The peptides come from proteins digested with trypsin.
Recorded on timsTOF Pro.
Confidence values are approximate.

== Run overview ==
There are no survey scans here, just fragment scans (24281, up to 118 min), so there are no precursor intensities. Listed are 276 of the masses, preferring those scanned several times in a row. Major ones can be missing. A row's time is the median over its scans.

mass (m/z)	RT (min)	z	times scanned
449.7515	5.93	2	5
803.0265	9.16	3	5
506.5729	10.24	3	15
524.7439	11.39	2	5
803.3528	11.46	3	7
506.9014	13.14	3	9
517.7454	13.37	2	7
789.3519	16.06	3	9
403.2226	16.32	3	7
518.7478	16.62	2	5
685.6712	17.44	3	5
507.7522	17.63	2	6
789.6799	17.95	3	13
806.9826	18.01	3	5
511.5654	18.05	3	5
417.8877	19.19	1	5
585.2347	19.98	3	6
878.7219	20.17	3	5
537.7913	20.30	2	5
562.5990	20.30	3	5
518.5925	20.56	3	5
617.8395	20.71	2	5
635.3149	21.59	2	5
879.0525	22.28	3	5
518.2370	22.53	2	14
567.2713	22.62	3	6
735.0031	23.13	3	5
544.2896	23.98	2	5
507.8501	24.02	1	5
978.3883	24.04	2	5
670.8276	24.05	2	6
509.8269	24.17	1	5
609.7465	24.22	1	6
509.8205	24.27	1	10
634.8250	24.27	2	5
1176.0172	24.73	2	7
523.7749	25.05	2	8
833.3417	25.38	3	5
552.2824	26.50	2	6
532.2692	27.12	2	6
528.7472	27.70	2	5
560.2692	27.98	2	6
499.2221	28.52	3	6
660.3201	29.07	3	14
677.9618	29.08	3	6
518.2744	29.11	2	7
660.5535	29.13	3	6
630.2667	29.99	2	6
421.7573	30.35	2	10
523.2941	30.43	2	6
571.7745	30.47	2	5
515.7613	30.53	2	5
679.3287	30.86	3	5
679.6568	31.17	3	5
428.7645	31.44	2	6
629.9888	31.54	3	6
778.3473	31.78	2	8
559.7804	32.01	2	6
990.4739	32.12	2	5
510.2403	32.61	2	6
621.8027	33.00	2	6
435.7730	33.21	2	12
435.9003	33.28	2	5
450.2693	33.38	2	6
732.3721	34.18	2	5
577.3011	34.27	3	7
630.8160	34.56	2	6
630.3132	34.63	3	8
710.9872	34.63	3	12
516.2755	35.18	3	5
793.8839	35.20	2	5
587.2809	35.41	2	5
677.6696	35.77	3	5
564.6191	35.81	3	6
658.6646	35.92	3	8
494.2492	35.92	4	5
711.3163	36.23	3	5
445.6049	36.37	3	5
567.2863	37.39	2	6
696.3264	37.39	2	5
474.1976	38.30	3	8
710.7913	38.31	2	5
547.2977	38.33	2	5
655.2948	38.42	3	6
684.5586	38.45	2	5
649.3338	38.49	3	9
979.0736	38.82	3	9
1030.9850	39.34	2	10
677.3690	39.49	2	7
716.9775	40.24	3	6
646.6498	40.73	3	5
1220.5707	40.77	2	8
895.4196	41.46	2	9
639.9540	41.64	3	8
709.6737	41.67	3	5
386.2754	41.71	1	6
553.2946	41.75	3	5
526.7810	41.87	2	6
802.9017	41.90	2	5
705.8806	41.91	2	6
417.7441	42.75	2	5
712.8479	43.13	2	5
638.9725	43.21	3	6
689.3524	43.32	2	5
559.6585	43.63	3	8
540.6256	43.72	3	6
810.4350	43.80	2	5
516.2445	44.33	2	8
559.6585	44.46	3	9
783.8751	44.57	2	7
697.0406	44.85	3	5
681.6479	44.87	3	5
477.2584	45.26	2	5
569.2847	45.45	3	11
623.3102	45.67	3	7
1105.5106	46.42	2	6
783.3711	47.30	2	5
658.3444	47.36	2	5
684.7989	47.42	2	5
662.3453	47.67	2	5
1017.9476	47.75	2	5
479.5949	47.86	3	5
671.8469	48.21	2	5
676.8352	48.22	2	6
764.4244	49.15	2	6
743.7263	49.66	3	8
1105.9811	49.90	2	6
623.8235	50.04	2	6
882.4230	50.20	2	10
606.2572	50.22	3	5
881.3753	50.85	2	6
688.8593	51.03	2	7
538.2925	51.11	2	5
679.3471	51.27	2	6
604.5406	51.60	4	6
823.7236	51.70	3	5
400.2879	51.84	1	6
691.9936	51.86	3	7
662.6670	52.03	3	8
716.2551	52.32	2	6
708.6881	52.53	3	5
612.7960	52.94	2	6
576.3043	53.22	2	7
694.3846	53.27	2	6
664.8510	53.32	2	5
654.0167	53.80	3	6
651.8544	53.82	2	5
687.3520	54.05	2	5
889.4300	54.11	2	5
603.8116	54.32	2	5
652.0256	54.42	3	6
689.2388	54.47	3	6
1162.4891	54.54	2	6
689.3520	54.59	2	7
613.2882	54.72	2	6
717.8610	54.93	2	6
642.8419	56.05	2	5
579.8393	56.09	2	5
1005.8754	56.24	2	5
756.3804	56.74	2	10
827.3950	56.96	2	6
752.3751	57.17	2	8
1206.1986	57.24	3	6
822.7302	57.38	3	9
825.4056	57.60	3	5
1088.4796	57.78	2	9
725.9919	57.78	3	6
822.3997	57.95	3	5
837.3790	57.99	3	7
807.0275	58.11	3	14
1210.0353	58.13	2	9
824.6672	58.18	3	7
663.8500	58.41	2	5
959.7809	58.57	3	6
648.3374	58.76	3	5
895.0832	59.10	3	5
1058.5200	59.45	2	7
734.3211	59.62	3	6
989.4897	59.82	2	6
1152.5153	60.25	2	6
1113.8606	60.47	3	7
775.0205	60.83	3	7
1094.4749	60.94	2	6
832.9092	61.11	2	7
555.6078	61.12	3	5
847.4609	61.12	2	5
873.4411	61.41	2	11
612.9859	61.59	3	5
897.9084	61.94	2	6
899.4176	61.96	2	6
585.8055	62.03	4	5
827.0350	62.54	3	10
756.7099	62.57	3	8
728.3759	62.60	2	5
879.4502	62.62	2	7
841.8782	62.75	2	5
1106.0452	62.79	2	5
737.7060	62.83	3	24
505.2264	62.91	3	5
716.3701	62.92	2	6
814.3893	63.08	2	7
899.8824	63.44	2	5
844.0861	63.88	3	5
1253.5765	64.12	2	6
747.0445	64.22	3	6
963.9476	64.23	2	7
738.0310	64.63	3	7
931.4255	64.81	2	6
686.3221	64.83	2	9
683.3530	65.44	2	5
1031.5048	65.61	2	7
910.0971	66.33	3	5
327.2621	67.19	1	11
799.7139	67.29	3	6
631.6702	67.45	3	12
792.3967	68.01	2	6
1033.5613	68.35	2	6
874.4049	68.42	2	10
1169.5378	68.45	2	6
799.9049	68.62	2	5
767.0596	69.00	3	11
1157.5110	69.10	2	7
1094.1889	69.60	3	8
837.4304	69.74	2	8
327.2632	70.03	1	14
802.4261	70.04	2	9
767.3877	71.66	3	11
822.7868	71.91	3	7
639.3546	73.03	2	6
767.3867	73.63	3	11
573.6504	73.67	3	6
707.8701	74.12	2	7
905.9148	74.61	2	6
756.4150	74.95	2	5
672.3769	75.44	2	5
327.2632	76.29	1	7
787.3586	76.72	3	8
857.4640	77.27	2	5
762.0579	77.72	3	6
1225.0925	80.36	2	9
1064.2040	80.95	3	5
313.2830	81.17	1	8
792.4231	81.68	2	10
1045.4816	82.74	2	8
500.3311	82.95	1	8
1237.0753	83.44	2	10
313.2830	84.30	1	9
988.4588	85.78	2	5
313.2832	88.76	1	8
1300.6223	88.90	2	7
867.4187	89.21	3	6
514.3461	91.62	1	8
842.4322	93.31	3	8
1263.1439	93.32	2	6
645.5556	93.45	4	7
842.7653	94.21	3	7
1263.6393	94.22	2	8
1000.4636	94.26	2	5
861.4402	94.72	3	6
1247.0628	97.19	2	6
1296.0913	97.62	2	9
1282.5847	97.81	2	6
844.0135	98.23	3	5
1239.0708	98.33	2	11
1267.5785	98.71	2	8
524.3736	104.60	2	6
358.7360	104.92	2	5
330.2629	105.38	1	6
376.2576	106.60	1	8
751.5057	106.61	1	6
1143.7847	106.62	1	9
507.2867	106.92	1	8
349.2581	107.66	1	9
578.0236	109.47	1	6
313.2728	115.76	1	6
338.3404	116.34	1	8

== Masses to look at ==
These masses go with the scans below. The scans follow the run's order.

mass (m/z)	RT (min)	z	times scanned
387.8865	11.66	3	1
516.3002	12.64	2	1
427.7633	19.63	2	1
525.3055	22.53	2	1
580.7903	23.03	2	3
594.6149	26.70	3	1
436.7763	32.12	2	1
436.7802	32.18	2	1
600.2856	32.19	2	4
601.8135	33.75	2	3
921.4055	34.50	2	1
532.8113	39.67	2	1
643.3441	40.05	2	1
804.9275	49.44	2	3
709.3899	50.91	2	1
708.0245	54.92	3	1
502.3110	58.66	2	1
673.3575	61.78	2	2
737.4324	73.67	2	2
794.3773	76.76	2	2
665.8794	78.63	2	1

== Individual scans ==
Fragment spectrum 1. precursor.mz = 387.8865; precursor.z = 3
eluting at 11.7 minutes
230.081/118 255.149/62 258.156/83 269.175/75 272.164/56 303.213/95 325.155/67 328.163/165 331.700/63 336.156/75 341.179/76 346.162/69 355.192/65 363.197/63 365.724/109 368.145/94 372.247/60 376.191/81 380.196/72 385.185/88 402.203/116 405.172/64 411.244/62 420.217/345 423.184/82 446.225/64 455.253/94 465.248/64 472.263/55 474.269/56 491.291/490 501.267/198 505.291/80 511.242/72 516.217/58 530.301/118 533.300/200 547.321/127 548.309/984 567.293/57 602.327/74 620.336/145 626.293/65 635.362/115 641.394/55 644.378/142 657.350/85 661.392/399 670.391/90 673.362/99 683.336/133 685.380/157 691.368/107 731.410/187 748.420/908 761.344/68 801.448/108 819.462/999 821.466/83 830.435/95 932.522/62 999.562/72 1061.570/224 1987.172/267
Proposed peptide: TQIASIGSTRK [98%]
Assigned peaks: y(2) (303.213), y(4) (491.291), y(5) (548.309), y(6) (661.392), y(7) (748.420), y(8) (819.462), b(5) (501.267), y(4)-NH3 (474.269), y(5)-H2O (530.301), y(6)-NH3 (644.378), y(7)-NH3 (731.410), y(8)-H2O (801.448), internal-TR (258.156)

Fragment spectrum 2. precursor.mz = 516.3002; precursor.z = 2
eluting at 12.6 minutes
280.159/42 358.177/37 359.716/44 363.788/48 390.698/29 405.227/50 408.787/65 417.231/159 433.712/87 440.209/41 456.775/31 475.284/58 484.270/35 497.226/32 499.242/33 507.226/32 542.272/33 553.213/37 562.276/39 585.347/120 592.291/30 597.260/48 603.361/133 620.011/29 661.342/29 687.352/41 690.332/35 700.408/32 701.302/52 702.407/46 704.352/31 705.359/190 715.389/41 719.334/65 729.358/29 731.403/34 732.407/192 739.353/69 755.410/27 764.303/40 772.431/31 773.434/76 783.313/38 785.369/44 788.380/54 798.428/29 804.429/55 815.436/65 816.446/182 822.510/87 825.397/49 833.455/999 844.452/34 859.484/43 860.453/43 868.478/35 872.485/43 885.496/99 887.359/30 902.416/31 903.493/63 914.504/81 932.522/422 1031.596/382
Proposed peptide: VVTFRPGQK [99%]
Assigned peaks: y(5) (585.347), y(6) (732.407), y(7) (833.455), y(7)(2+) (417.231), y(8) (932.522), b(5) (603.361), b(6) (700.408), y(6)-NH3 (715.389), y(7)-H2O (815.436), y(8)-H2O (914.504), precursor (1031.596)

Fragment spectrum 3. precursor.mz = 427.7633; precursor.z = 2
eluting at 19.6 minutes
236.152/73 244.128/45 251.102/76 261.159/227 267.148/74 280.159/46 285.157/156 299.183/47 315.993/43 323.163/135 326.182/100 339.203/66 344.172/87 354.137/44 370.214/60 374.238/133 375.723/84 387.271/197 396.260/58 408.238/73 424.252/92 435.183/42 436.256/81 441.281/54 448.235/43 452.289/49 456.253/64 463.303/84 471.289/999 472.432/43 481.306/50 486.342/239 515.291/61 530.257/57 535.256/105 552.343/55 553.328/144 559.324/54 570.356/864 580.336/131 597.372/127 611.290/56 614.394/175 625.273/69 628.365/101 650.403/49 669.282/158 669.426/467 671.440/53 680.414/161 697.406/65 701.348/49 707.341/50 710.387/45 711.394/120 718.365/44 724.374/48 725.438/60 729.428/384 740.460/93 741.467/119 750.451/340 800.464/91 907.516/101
Proposed peptide: NAVVPINK [90%]
Assigned peaks: y(2) (261.159), y(3) (374.238), y(4) (471.289), y(4)(2+) (236.152), y(5) (570.356), y(6) (669.426), y(7) (740.460), b(3) (285.157), y(2)-NH3 (244.128), y(5)-NH3 (553.328), b(3)-H2O (267.148), internal-VPIN (424.252)

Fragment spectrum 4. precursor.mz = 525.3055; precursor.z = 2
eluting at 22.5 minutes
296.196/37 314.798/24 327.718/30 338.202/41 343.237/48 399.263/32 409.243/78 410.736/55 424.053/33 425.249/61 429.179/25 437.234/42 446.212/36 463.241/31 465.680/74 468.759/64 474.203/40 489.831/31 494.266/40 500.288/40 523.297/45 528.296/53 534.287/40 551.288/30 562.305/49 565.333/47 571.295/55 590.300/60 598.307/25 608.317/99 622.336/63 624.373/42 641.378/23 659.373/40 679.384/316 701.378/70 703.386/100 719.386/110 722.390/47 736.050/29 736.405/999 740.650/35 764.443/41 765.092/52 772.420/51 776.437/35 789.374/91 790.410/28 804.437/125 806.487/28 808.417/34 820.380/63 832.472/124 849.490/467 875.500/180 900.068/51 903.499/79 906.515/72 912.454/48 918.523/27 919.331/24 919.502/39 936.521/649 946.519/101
Proposed peptide: LSIGGGRYVK [98%]
Assigned peaks: y(3) (409.243), y(6) (679.384), y(7) (736.405), y(8) (849.490), y(8)(2+) (425.249), y(9) (936.521), y(9)(2+) (468.759), b(8) (804.437), b(9) (903.499), y(7)-NH3 (719.386), y(8)-NH3 (832.472), y(9)-NH3 (919.502), b(3)-H2O (296.196), a(8) (776.437), a(9) (875.500)

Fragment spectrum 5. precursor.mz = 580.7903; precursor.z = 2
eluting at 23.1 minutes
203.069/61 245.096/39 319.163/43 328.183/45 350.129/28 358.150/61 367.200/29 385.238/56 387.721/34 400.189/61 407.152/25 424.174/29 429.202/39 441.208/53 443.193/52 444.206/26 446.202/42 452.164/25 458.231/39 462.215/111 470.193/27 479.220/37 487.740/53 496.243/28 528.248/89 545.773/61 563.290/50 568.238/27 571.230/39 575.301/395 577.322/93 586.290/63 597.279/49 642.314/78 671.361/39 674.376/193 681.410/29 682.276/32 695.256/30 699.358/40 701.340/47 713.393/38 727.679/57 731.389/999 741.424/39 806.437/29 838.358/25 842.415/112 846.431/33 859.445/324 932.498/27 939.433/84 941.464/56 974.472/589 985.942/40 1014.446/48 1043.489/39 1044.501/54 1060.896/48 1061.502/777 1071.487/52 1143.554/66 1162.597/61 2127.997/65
Proposed peptide: VSDQGVIEDAK [99%]
Assigned peaks: y(4) (462.215), y(5) (575.301), y(6) (674.376), y(7) (731.389), y(8) (859.445), y(9) (974.472), y(9)(2+) (487.740), y(10) (1061.502), b(7) (699.358), y(4)-H2O (444.206), y(8)-NH3 (842.415), y(9)-NH3(2+) (479.220), y(10)-H2O (1043.489)

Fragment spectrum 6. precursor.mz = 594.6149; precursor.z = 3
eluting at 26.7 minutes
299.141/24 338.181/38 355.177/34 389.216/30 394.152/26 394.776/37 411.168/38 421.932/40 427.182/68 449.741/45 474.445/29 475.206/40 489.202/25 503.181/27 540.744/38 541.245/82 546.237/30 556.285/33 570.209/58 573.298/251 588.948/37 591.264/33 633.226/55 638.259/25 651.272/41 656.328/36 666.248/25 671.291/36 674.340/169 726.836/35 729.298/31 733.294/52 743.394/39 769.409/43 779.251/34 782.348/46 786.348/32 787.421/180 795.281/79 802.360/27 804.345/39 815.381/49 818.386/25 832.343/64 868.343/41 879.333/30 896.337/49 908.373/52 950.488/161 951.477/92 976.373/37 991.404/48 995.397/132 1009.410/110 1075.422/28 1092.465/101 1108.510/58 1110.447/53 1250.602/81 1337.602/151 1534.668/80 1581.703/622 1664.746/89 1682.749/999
Proposed peptide: VTEDSHYYLTPSQNK [99%]
Assigned peaks: y(3) (389.216), y(5) (573.298), y(6) (674.340), y(7) (787.421), y(8) (950.488), y(10) (1250.602), y(12)(2+) (726.836), y(13) (1581.703), y(14) (1682.749), b(7) (832.343), b(8) (995.397), y(6)-H2O (656.328), y(7)-H2O (769.409), y(13)-H2O(2+) (782.348), y(14)-H2O (1664.746), b(4)-H2O (427.182), b(6)-H2O (651.272), b(8)-H2O(2+) (489.202), a(7) (804.345), precursor-NH3(3+) (588.948), internal-DSHY (503.181)

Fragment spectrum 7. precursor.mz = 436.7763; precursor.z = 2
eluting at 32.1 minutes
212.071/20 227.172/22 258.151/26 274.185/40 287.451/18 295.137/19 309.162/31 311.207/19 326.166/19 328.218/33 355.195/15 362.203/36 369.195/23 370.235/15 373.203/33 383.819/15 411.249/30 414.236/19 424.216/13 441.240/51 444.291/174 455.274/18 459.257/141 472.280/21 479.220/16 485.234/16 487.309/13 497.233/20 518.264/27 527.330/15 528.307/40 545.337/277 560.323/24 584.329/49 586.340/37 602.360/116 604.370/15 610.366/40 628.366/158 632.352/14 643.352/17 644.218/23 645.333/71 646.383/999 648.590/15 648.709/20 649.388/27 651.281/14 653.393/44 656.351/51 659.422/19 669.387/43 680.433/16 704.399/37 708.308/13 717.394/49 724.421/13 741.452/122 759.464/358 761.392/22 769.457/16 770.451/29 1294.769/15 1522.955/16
Proposed peptide: IITTGIVR [99%]
Assigned peaks: y(2) (274.185), y(4) (444.291), y(5) (545.337), y(6) (646.383), y(7) (759.464), b(2) (227.172), b(3) (328.218), y(5)-H2O (527.330), y(5)-NH3 (528.307), y(6)-H2O (628.366), y(7)-H2O (741.452), b(7)-H2O (680.433), internal-ITTG (373.203)

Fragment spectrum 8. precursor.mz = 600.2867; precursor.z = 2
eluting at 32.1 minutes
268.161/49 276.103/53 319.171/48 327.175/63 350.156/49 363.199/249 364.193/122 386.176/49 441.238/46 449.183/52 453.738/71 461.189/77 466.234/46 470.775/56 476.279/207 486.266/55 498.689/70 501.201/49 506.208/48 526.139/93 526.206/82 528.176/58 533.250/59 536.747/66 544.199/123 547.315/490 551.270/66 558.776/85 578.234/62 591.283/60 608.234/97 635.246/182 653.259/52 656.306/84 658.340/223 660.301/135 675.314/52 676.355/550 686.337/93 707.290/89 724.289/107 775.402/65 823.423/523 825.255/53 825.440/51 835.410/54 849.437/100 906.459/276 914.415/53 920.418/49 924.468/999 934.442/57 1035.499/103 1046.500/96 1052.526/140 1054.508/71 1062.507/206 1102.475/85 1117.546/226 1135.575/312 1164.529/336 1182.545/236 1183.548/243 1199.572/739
Proposed peptide: M(+15.99)QTFEAITSR [99%]
Assigned peaks: y(3) (363.199), y(4) (476.279), y(5) (547.315), y(6) (676.355), y(7) (823.423), y(8) (924.468), y(9) (1052.526), b(2) (276.103), b(5) (653.259), b(6) (724.289), y(6)-H2O (658.340), y(8)-H2O (906.459), y(8)-H2O(2+) (453.738), y(9)-NH3 (1035.499), b(4)-H2O (506.208), b(5)-H2O (635.246), b(8)-H2O (920.418), precursor-H2O(2+) (591.283)

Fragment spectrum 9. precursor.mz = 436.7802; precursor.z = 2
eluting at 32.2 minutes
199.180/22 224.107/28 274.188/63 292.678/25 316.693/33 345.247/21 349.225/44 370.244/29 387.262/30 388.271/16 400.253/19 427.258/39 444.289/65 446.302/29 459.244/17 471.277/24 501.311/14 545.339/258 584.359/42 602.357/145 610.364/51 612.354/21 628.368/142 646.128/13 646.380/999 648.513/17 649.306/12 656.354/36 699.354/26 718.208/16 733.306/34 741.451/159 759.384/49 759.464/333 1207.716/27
Same precursor as scan 7 and at about the same time. The peaks in common include scan 7's y(2), y(4), y(5), y(6) and y(7).
Proposed peptide: IITTGIVR [99%]
Assigned peaks: y(2) (274.188), y(3) (387.262), y(4) (444.289), y(5) (545.339), y(6) (646.380), y(7) (759.464), y(3)-NH3 (370.244), y(4)-NH3 (427.258), y(6)-H2O (628.368), y(7)-H2O (741.451), a(2) (199.180)

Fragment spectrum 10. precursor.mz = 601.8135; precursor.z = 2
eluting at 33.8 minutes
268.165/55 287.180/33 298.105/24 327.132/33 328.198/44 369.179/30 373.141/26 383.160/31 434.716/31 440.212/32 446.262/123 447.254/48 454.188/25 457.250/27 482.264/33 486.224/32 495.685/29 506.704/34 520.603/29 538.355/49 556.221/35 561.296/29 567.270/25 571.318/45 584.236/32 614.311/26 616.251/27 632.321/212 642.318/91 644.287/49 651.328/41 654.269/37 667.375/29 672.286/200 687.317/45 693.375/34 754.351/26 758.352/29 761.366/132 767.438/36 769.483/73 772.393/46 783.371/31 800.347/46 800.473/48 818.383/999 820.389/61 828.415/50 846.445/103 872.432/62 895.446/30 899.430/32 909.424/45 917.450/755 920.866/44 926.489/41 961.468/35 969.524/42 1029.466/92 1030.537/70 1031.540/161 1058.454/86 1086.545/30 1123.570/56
Proposed peptide: ATIVGEADAEVK [99%]
Assigned peaks: y(4) (446.262), y(5) (561.296), y(6) (632.321), y(7) (761.366), y(8) (818.383), y(9) (917.450), y(10) (1030.537), b(6) (571.318), b(9) (828.415), y(6)-H2O (614.311), y(9)-H2O (899.430), b(3)-H2O (268.165)

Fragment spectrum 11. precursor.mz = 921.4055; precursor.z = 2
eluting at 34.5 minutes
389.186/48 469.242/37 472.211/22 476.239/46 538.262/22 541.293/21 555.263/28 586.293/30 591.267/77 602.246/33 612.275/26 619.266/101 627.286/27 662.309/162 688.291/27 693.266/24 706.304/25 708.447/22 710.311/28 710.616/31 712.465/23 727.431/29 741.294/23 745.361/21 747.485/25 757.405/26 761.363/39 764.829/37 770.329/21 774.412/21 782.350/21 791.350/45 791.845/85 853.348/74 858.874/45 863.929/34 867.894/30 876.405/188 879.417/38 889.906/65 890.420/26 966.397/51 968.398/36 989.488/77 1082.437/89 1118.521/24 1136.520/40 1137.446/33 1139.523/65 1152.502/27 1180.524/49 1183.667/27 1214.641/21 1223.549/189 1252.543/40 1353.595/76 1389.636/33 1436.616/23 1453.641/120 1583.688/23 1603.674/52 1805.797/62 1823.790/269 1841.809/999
Proposed peptide: M(+15.99)IQTESM(+15.99)LDVADNSGAK [99%]
Assigned peaks: y(5) (476.239), y(6) (591.267), y(7) (662.309), y(9) (876.405), y(10) (989.488), y(11) (1136.520), y(12) (1223.549), y(12)(2+) (612.275), y(14) (1453.641), y(15)(2+) (791.350), b(3) (389.186), b(5) (619.266), b(6) (706.304), b(7) (853.348), b(10) (1180.524), y(11)-H2O (1118.521), y(14)-CH4SO (1389.636), y(14)-NH3 (1436.616), y(15)-H2O(2+) (782.350), b(5)-NH3 (602.246), b(6)-H2O (688.291), precursor (1841.809), y(15)(2+)+i (791.845)

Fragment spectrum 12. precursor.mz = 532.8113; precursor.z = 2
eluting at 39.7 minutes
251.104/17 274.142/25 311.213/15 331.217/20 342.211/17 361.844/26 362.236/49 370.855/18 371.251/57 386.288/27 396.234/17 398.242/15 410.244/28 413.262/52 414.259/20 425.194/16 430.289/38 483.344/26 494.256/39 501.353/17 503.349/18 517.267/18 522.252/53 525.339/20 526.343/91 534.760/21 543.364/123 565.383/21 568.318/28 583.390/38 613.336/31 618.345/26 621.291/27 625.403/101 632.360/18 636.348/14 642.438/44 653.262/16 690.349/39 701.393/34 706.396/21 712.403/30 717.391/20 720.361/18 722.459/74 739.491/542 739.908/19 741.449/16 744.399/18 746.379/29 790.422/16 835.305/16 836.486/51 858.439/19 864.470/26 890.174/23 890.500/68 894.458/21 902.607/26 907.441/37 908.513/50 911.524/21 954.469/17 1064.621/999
Proposed peptide: (-17.03)-QVDPVIVRR [99%]
Assigned peaks: y(2) (331.217), y(3) (430.289), y(4) (543.364), y(5) (642.438), y(6) (739.491), b(5) (522.252), b(8) (890.500), y(3)-NH3 (413.262), y(4)-NH3 (526.343), y(5)-NH3 (625.403), y(6)-NH3 (722.459), b(7)-NH3 (717.391), a(5) (494.256)

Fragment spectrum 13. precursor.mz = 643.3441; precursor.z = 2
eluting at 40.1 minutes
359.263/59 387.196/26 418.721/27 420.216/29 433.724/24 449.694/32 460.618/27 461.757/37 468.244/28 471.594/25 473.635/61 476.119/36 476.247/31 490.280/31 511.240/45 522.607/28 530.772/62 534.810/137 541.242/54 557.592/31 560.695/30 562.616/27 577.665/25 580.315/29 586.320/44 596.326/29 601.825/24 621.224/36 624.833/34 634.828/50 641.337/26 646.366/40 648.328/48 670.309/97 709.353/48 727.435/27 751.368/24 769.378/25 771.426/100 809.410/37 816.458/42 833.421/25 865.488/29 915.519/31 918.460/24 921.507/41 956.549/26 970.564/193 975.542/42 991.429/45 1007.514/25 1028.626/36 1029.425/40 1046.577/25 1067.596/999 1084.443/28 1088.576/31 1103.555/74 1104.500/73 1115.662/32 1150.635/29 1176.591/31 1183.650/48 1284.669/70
Proposed peptide: M(+15.99)APPQVSAEVLK [90%]
Assigned peaks: y(3) (359.263), y(6) (646.366), y(9) (970.564), y(10) (1067.596), b(5) (541.242), y(7)-H2O (727.435), precursor-NH3(2+) (634.828)

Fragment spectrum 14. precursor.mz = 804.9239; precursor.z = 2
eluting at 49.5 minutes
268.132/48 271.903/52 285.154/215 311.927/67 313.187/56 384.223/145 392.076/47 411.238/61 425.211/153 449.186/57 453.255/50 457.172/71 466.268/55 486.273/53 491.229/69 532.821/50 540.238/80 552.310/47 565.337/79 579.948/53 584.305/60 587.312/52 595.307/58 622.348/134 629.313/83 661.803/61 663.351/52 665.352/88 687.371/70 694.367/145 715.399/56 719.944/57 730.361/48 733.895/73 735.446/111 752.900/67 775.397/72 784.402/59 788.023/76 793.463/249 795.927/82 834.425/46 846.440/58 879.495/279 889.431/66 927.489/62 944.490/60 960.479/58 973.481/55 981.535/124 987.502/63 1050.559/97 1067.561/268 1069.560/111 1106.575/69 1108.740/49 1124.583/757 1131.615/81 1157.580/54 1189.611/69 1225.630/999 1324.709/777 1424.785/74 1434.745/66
Proposed peptide: NAVVTGSTSGIGLAYAK [99%]
Assigned peaks: y(5) (565.337), y(6) (622.348), y(7) (735.446), y(9) (879.495), y(11) (1067.561), y(12) (1124.583), y(13) (1225.630), y(14) (1324.709), b(3) (285.154), b(4) (384.223), b(7) (629.313), b(8) (730.361), b(11) (987.502), y(11)-NH3 (1050.559), y(12)-H2O (1106.575), b(3)-NH3 (268.132), precursor-H2O(2+) (795.927)

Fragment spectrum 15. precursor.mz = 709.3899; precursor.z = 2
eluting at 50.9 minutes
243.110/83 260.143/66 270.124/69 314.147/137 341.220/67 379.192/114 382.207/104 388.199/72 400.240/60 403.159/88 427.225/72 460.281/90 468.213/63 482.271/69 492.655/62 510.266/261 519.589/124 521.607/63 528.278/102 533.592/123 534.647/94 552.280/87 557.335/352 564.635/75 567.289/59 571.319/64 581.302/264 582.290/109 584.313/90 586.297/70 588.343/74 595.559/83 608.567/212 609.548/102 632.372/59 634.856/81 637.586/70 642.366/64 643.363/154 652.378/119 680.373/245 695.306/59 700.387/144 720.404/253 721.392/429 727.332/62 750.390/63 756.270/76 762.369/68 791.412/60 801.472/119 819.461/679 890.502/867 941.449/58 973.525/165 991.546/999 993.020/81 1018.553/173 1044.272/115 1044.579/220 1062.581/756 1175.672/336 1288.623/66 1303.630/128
Proposed peptide: GGQLATAVYPATLR [99%]
Assigned peaks: y(4) (460.281), y(5) (557.335), y(6) (720.404), y(7) (819.461), y(8) (890.502), y(9) (991.546), y(10) (1062.581), y(11) (1175.672), y(11)(2+) (588.343), y(12)(2+) (652.378), b(3) (243.110), b(5) (427.225), b(6) (528.278), y(7)-H2O (801.472), y(9)-H2O (973.525), y(10)-H2O (1044.579), y(12)-H2O(2+) (643.363), b(6)-H2O (510.266), b(7)-H2O (581.302), b(7)-NH3 (582.290), b(8)-H2O (680.373), b(10)-NH3 (941.449), precursor-H2O(2+) (700.387)

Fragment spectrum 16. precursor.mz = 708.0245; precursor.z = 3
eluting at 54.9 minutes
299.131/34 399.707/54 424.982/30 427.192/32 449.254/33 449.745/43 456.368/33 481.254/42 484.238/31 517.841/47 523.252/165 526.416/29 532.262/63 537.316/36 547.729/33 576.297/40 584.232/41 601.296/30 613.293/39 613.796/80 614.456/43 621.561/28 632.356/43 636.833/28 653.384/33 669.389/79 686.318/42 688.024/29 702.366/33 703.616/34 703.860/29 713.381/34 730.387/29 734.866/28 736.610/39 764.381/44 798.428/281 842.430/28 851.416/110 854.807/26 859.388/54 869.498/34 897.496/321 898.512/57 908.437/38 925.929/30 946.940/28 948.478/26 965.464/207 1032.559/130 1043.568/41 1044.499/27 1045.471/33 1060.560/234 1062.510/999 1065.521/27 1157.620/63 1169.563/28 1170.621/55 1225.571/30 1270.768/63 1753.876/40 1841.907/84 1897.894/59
Proposed peptide: LAGKAEVEVYPNSQLFGDGK [90%]
Assigned peaks: y(5) (523.252), y(7) (764.381), y(8) (851.416), y(9) (965.464), y(10) (1062.510), y(11) (1225.571), y(11)(2+) (613.293), b(7) (669.389), b(8) (798.428), b(9) (897.496), b(9)(2+) (449.254), b(10) (1060.560), b(11) (1157.620), y(10)-H2O (1044.499), y(10)-NH3 (1045.471), b(14)-H2O(2+) (734.866), a(9) (869.498), a(10) (1032.559), precursor-NH3(3+) (702.366), internal-PNS (299.131), internal-PNSQ (427.192)

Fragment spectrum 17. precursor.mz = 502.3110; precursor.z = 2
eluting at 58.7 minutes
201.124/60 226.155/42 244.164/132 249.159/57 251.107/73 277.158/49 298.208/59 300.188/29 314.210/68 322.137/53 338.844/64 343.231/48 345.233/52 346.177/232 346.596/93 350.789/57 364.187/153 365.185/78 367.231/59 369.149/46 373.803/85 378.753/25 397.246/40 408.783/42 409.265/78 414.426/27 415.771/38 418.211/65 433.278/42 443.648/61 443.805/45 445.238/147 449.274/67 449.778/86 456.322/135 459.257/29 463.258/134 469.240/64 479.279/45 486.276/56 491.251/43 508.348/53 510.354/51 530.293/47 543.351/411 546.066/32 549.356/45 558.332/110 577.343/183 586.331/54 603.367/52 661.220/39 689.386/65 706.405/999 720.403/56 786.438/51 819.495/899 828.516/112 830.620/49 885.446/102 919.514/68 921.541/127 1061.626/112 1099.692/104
Proposed peptide: ALLYSIVPK [99%]
Assigned peaks: y(2) (244.164), y(3) (343.231), y(4) (456.322), y(5) (543.351), y(6) (706.405), y(7) (819.495), b(3) (298.208), y(2)-H2O (226.155), y(6)-NH3 (689.386), b(5)-H2O (530.293), internal-SI (201.124), internal-SIV (300.188), internal-LYS (364.187)

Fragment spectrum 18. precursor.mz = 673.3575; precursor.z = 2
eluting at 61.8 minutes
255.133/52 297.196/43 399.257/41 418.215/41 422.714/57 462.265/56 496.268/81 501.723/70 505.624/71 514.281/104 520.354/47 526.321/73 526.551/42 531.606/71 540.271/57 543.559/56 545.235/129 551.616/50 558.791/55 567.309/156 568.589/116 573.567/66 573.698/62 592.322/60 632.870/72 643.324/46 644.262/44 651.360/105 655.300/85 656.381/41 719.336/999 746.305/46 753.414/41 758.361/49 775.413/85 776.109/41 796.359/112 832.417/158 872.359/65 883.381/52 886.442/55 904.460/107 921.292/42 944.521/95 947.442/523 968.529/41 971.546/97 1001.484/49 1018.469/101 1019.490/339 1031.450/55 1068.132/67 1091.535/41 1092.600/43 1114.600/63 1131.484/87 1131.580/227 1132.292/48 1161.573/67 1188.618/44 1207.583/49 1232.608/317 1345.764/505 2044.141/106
Proposed peptide: ITLADIPC(+57.02)SDLK [99%]
Assigned peaks: y(6) (719.336), y(7) (832.417), y(8) (947.442), y(9) (1018.469), y(10) (1131.580), y(11) (1232.608), b(4) (399.257), b(5) (514.281), b(5)-H2O (496.268)

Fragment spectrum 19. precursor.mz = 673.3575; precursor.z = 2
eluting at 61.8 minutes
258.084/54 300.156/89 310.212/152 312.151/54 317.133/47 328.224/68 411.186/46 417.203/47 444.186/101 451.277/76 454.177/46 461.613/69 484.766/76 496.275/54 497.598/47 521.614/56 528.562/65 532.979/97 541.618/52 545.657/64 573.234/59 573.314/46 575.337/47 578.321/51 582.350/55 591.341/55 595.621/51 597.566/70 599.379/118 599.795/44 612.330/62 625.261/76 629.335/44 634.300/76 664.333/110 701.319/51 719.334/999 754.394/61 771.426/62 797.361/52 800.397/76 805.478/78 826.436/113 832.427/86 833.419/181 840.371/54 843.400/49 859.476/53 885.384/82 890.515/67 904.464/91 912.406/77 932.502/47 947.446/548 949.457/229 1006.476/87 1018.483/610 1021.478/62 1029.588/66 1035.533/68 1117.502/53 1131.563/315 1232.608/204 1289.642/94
The same precursor as scan 18 and at about the same time. Shared peaks include scan 18's y(6), y(7), y(8), y(9), y(10) and y(11).
Proposed peptide: ITLADIPC(+57.02)SDLK [99%]
Assigned peaks: y(6) (719.334), y(7) (832.427), y(8) (947.446), y(9) (1018.483), y(10) (1131.563), y(11) (1232.608), b(3) (328.224), y(6)-H2O (701.319), b(3)-H2O (310.212), b(5)-H2O (496.275), internal-LAD (300.156), internal-PC(+57.02)SDL (573.234)

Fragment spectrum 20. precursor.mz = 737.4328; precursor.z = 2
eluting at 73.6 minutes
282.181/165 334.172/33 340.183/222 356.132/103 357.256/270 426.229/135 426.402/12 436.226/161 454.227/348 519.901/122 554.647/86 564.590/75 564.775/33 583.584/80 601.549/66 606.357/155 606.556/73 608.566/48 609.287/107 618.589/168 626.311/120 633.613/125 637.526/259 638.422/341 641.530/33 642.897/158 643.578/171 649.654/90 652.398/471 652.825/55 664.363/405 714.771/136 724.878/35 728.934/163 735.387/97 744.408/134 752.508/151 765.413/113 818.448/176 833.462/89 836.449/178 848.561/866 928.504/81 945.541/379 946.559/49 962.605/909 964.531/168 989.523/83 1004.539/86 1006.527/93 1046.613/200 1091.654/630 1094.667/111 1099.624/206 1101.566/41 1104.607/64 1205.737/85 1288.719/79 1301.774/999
Proposed peptide: ATPLENPIPAIPLK [99%]
Assigned peaks: y(3) (357.256), y(6) (638.422), y(8) (848.561), y(9) (962.605), y(10) (1091.654), y(12) (1301.774), b(6) (626.311), b(8) (836.449), b(10) (1004.539), b(6)-NH3 (609.287), b(8)-H2O (818.448), b(11)-H2O (1099.624), precursor-NH3(2+) (728.934), internal-IPA (282.181), internal-PLE (340.183), internal-PLEN (454.227), internal-PLENPI (664.363)

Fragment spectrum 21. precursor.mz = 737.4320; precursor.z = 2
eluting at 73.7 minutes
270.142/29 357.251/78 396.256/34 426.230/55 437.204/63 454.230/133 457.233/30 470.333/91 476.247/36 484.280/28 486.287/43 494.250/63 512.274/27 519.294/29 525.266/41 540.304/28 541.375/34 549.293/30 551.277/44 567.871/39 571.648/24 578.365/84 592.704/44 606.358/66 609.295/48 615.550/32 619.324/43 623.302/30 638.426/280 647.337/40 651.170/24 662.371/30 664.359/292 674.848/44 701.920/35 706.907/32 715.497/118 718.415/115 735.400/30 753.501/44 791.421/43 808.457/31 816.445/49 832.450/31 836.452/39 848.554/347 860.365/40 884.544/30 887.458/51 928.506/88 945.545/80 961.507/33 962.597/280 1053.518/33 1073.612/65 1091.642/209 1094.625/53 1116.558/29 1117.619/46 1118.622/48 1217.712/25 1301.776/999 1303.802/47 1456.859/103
The same precursor as scan 20 and at about the same time. Recurring here: that scan's b(8), y(3), y(6), y(8), y(9), y(10) and y(12).
Proposed peptide: ATPLENPIPAIPLK [99%]
Assigned peaks: y(3) (357.251), y(4) (470.333), y(5) (541.375), y(6) (638.426), y(8) (848.554), y(9) (962.597), y(10) (1091.642), y(12) (1301.776), y(13)(2+) (701.920), b(3) (270.142), b(5) (512.274), b(8) (836.452), b(11) (1117.619), b(6)-NH3 (609.295), a(8) (808.457), internal-PLEN (454.230), b(11)+i (1118.622)

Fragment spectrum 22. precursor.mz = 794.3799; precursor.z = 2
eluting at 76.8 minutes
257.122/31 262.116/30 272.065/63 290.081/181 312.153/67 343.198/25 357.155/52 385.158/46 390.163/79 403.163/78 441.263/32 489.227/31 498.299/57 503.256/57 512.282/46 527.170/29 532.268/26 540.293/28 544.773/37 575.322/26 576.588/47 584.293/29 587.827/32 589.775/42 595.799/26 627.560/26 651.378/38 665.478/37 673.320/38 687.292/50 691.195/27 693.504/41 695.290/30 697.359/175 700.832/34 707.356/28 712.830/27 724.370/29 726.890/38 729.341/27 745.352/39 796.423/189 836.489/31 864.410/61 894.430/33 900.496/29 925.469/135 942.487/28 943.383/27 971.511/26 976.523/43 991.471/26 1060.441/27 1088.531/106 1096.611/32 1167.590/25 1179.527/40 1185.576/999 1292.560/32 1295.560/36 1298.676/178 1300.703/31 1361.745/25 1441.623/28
Proposed peptide: EC(+57.02)IPYEVGQAFFK [99%]
Assigned peaks: y(4) (512.282), y(6) (697.359), y(7) (796.423), y(8) (925.469), y(9) (1088.531), y(9)(2+) (544.773), y(10) (1185.576), y(11) (1298.676), b(2) (290.081), b(3) (403.163), b(12) (1441.623), y(10)-H2O (1167.590), y(10)-H2O(2+) (584.293), b(2)-H2O (272.065), b(3)-H2O (385.158), internal-GQA (257.122), internal-PYE (390.163), internal-PYEV (489.227)

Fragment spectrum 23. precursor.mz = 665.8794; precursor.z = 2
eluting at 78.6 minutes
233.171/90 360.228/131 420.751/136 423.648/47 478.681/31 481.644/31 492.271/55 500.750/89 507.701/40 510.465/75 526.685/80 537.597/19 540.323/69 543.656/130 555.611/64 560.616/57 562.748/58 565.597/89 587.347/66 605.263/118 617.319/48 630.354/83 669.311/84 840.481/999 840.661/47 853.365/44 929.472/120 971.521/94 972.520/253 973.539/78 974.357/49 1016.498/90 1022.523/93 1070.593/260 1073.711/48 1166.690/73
Proposed peptide: IFVMPLEQVVR [90%]
Assigned peaks: y(5) (630.354), y(7) (840.481), y(7)(2+) (420.751), y(8) (971.521), y(9) (1070.593), b(3) (360.228)

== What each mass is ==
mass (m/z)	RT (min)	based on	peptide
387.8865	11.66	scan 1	TQIASIGSTRK
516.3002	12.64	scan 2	VVTFRPGQK
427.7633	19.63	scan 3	NAVVPINK
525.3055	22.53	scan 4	LSIGGGRYVK
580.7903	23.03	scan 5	VSDQGVIEDAK
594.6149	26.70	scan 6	VTEDSHYYLTPSQNK
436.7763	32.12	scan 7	IITTGIVR
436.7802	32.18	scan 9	IITTGIVR
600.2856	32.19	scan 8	M(+15.99)QTFEAITSR
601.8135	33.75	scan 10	ATIVGEADAEVK
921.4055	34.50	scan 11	M(+15.99)IQTESM(+15.99)LDVADNSGAK
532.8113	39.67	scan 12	(-17.03)-QVDPVIVRR
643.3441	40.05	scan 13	M(+15.99)APPQVSAEVLK
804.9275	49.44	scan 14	NAVVTGSTSGIGLAYAK
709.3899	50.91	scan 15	GGQLATAVYPATLR
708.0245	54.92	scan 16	LAGKAEVEVYPNSQLFGDGK
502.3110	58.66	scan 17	ALLYSIVPK
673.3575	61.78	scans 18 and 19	ITLADIPC(+57.02)SDLK
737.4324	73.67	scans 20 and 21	ATPLENPIPAIPLK
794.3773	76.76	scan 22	EC(+57.02)IPYEVGQAFFK
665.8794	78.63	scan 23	IFVMPLEQVVR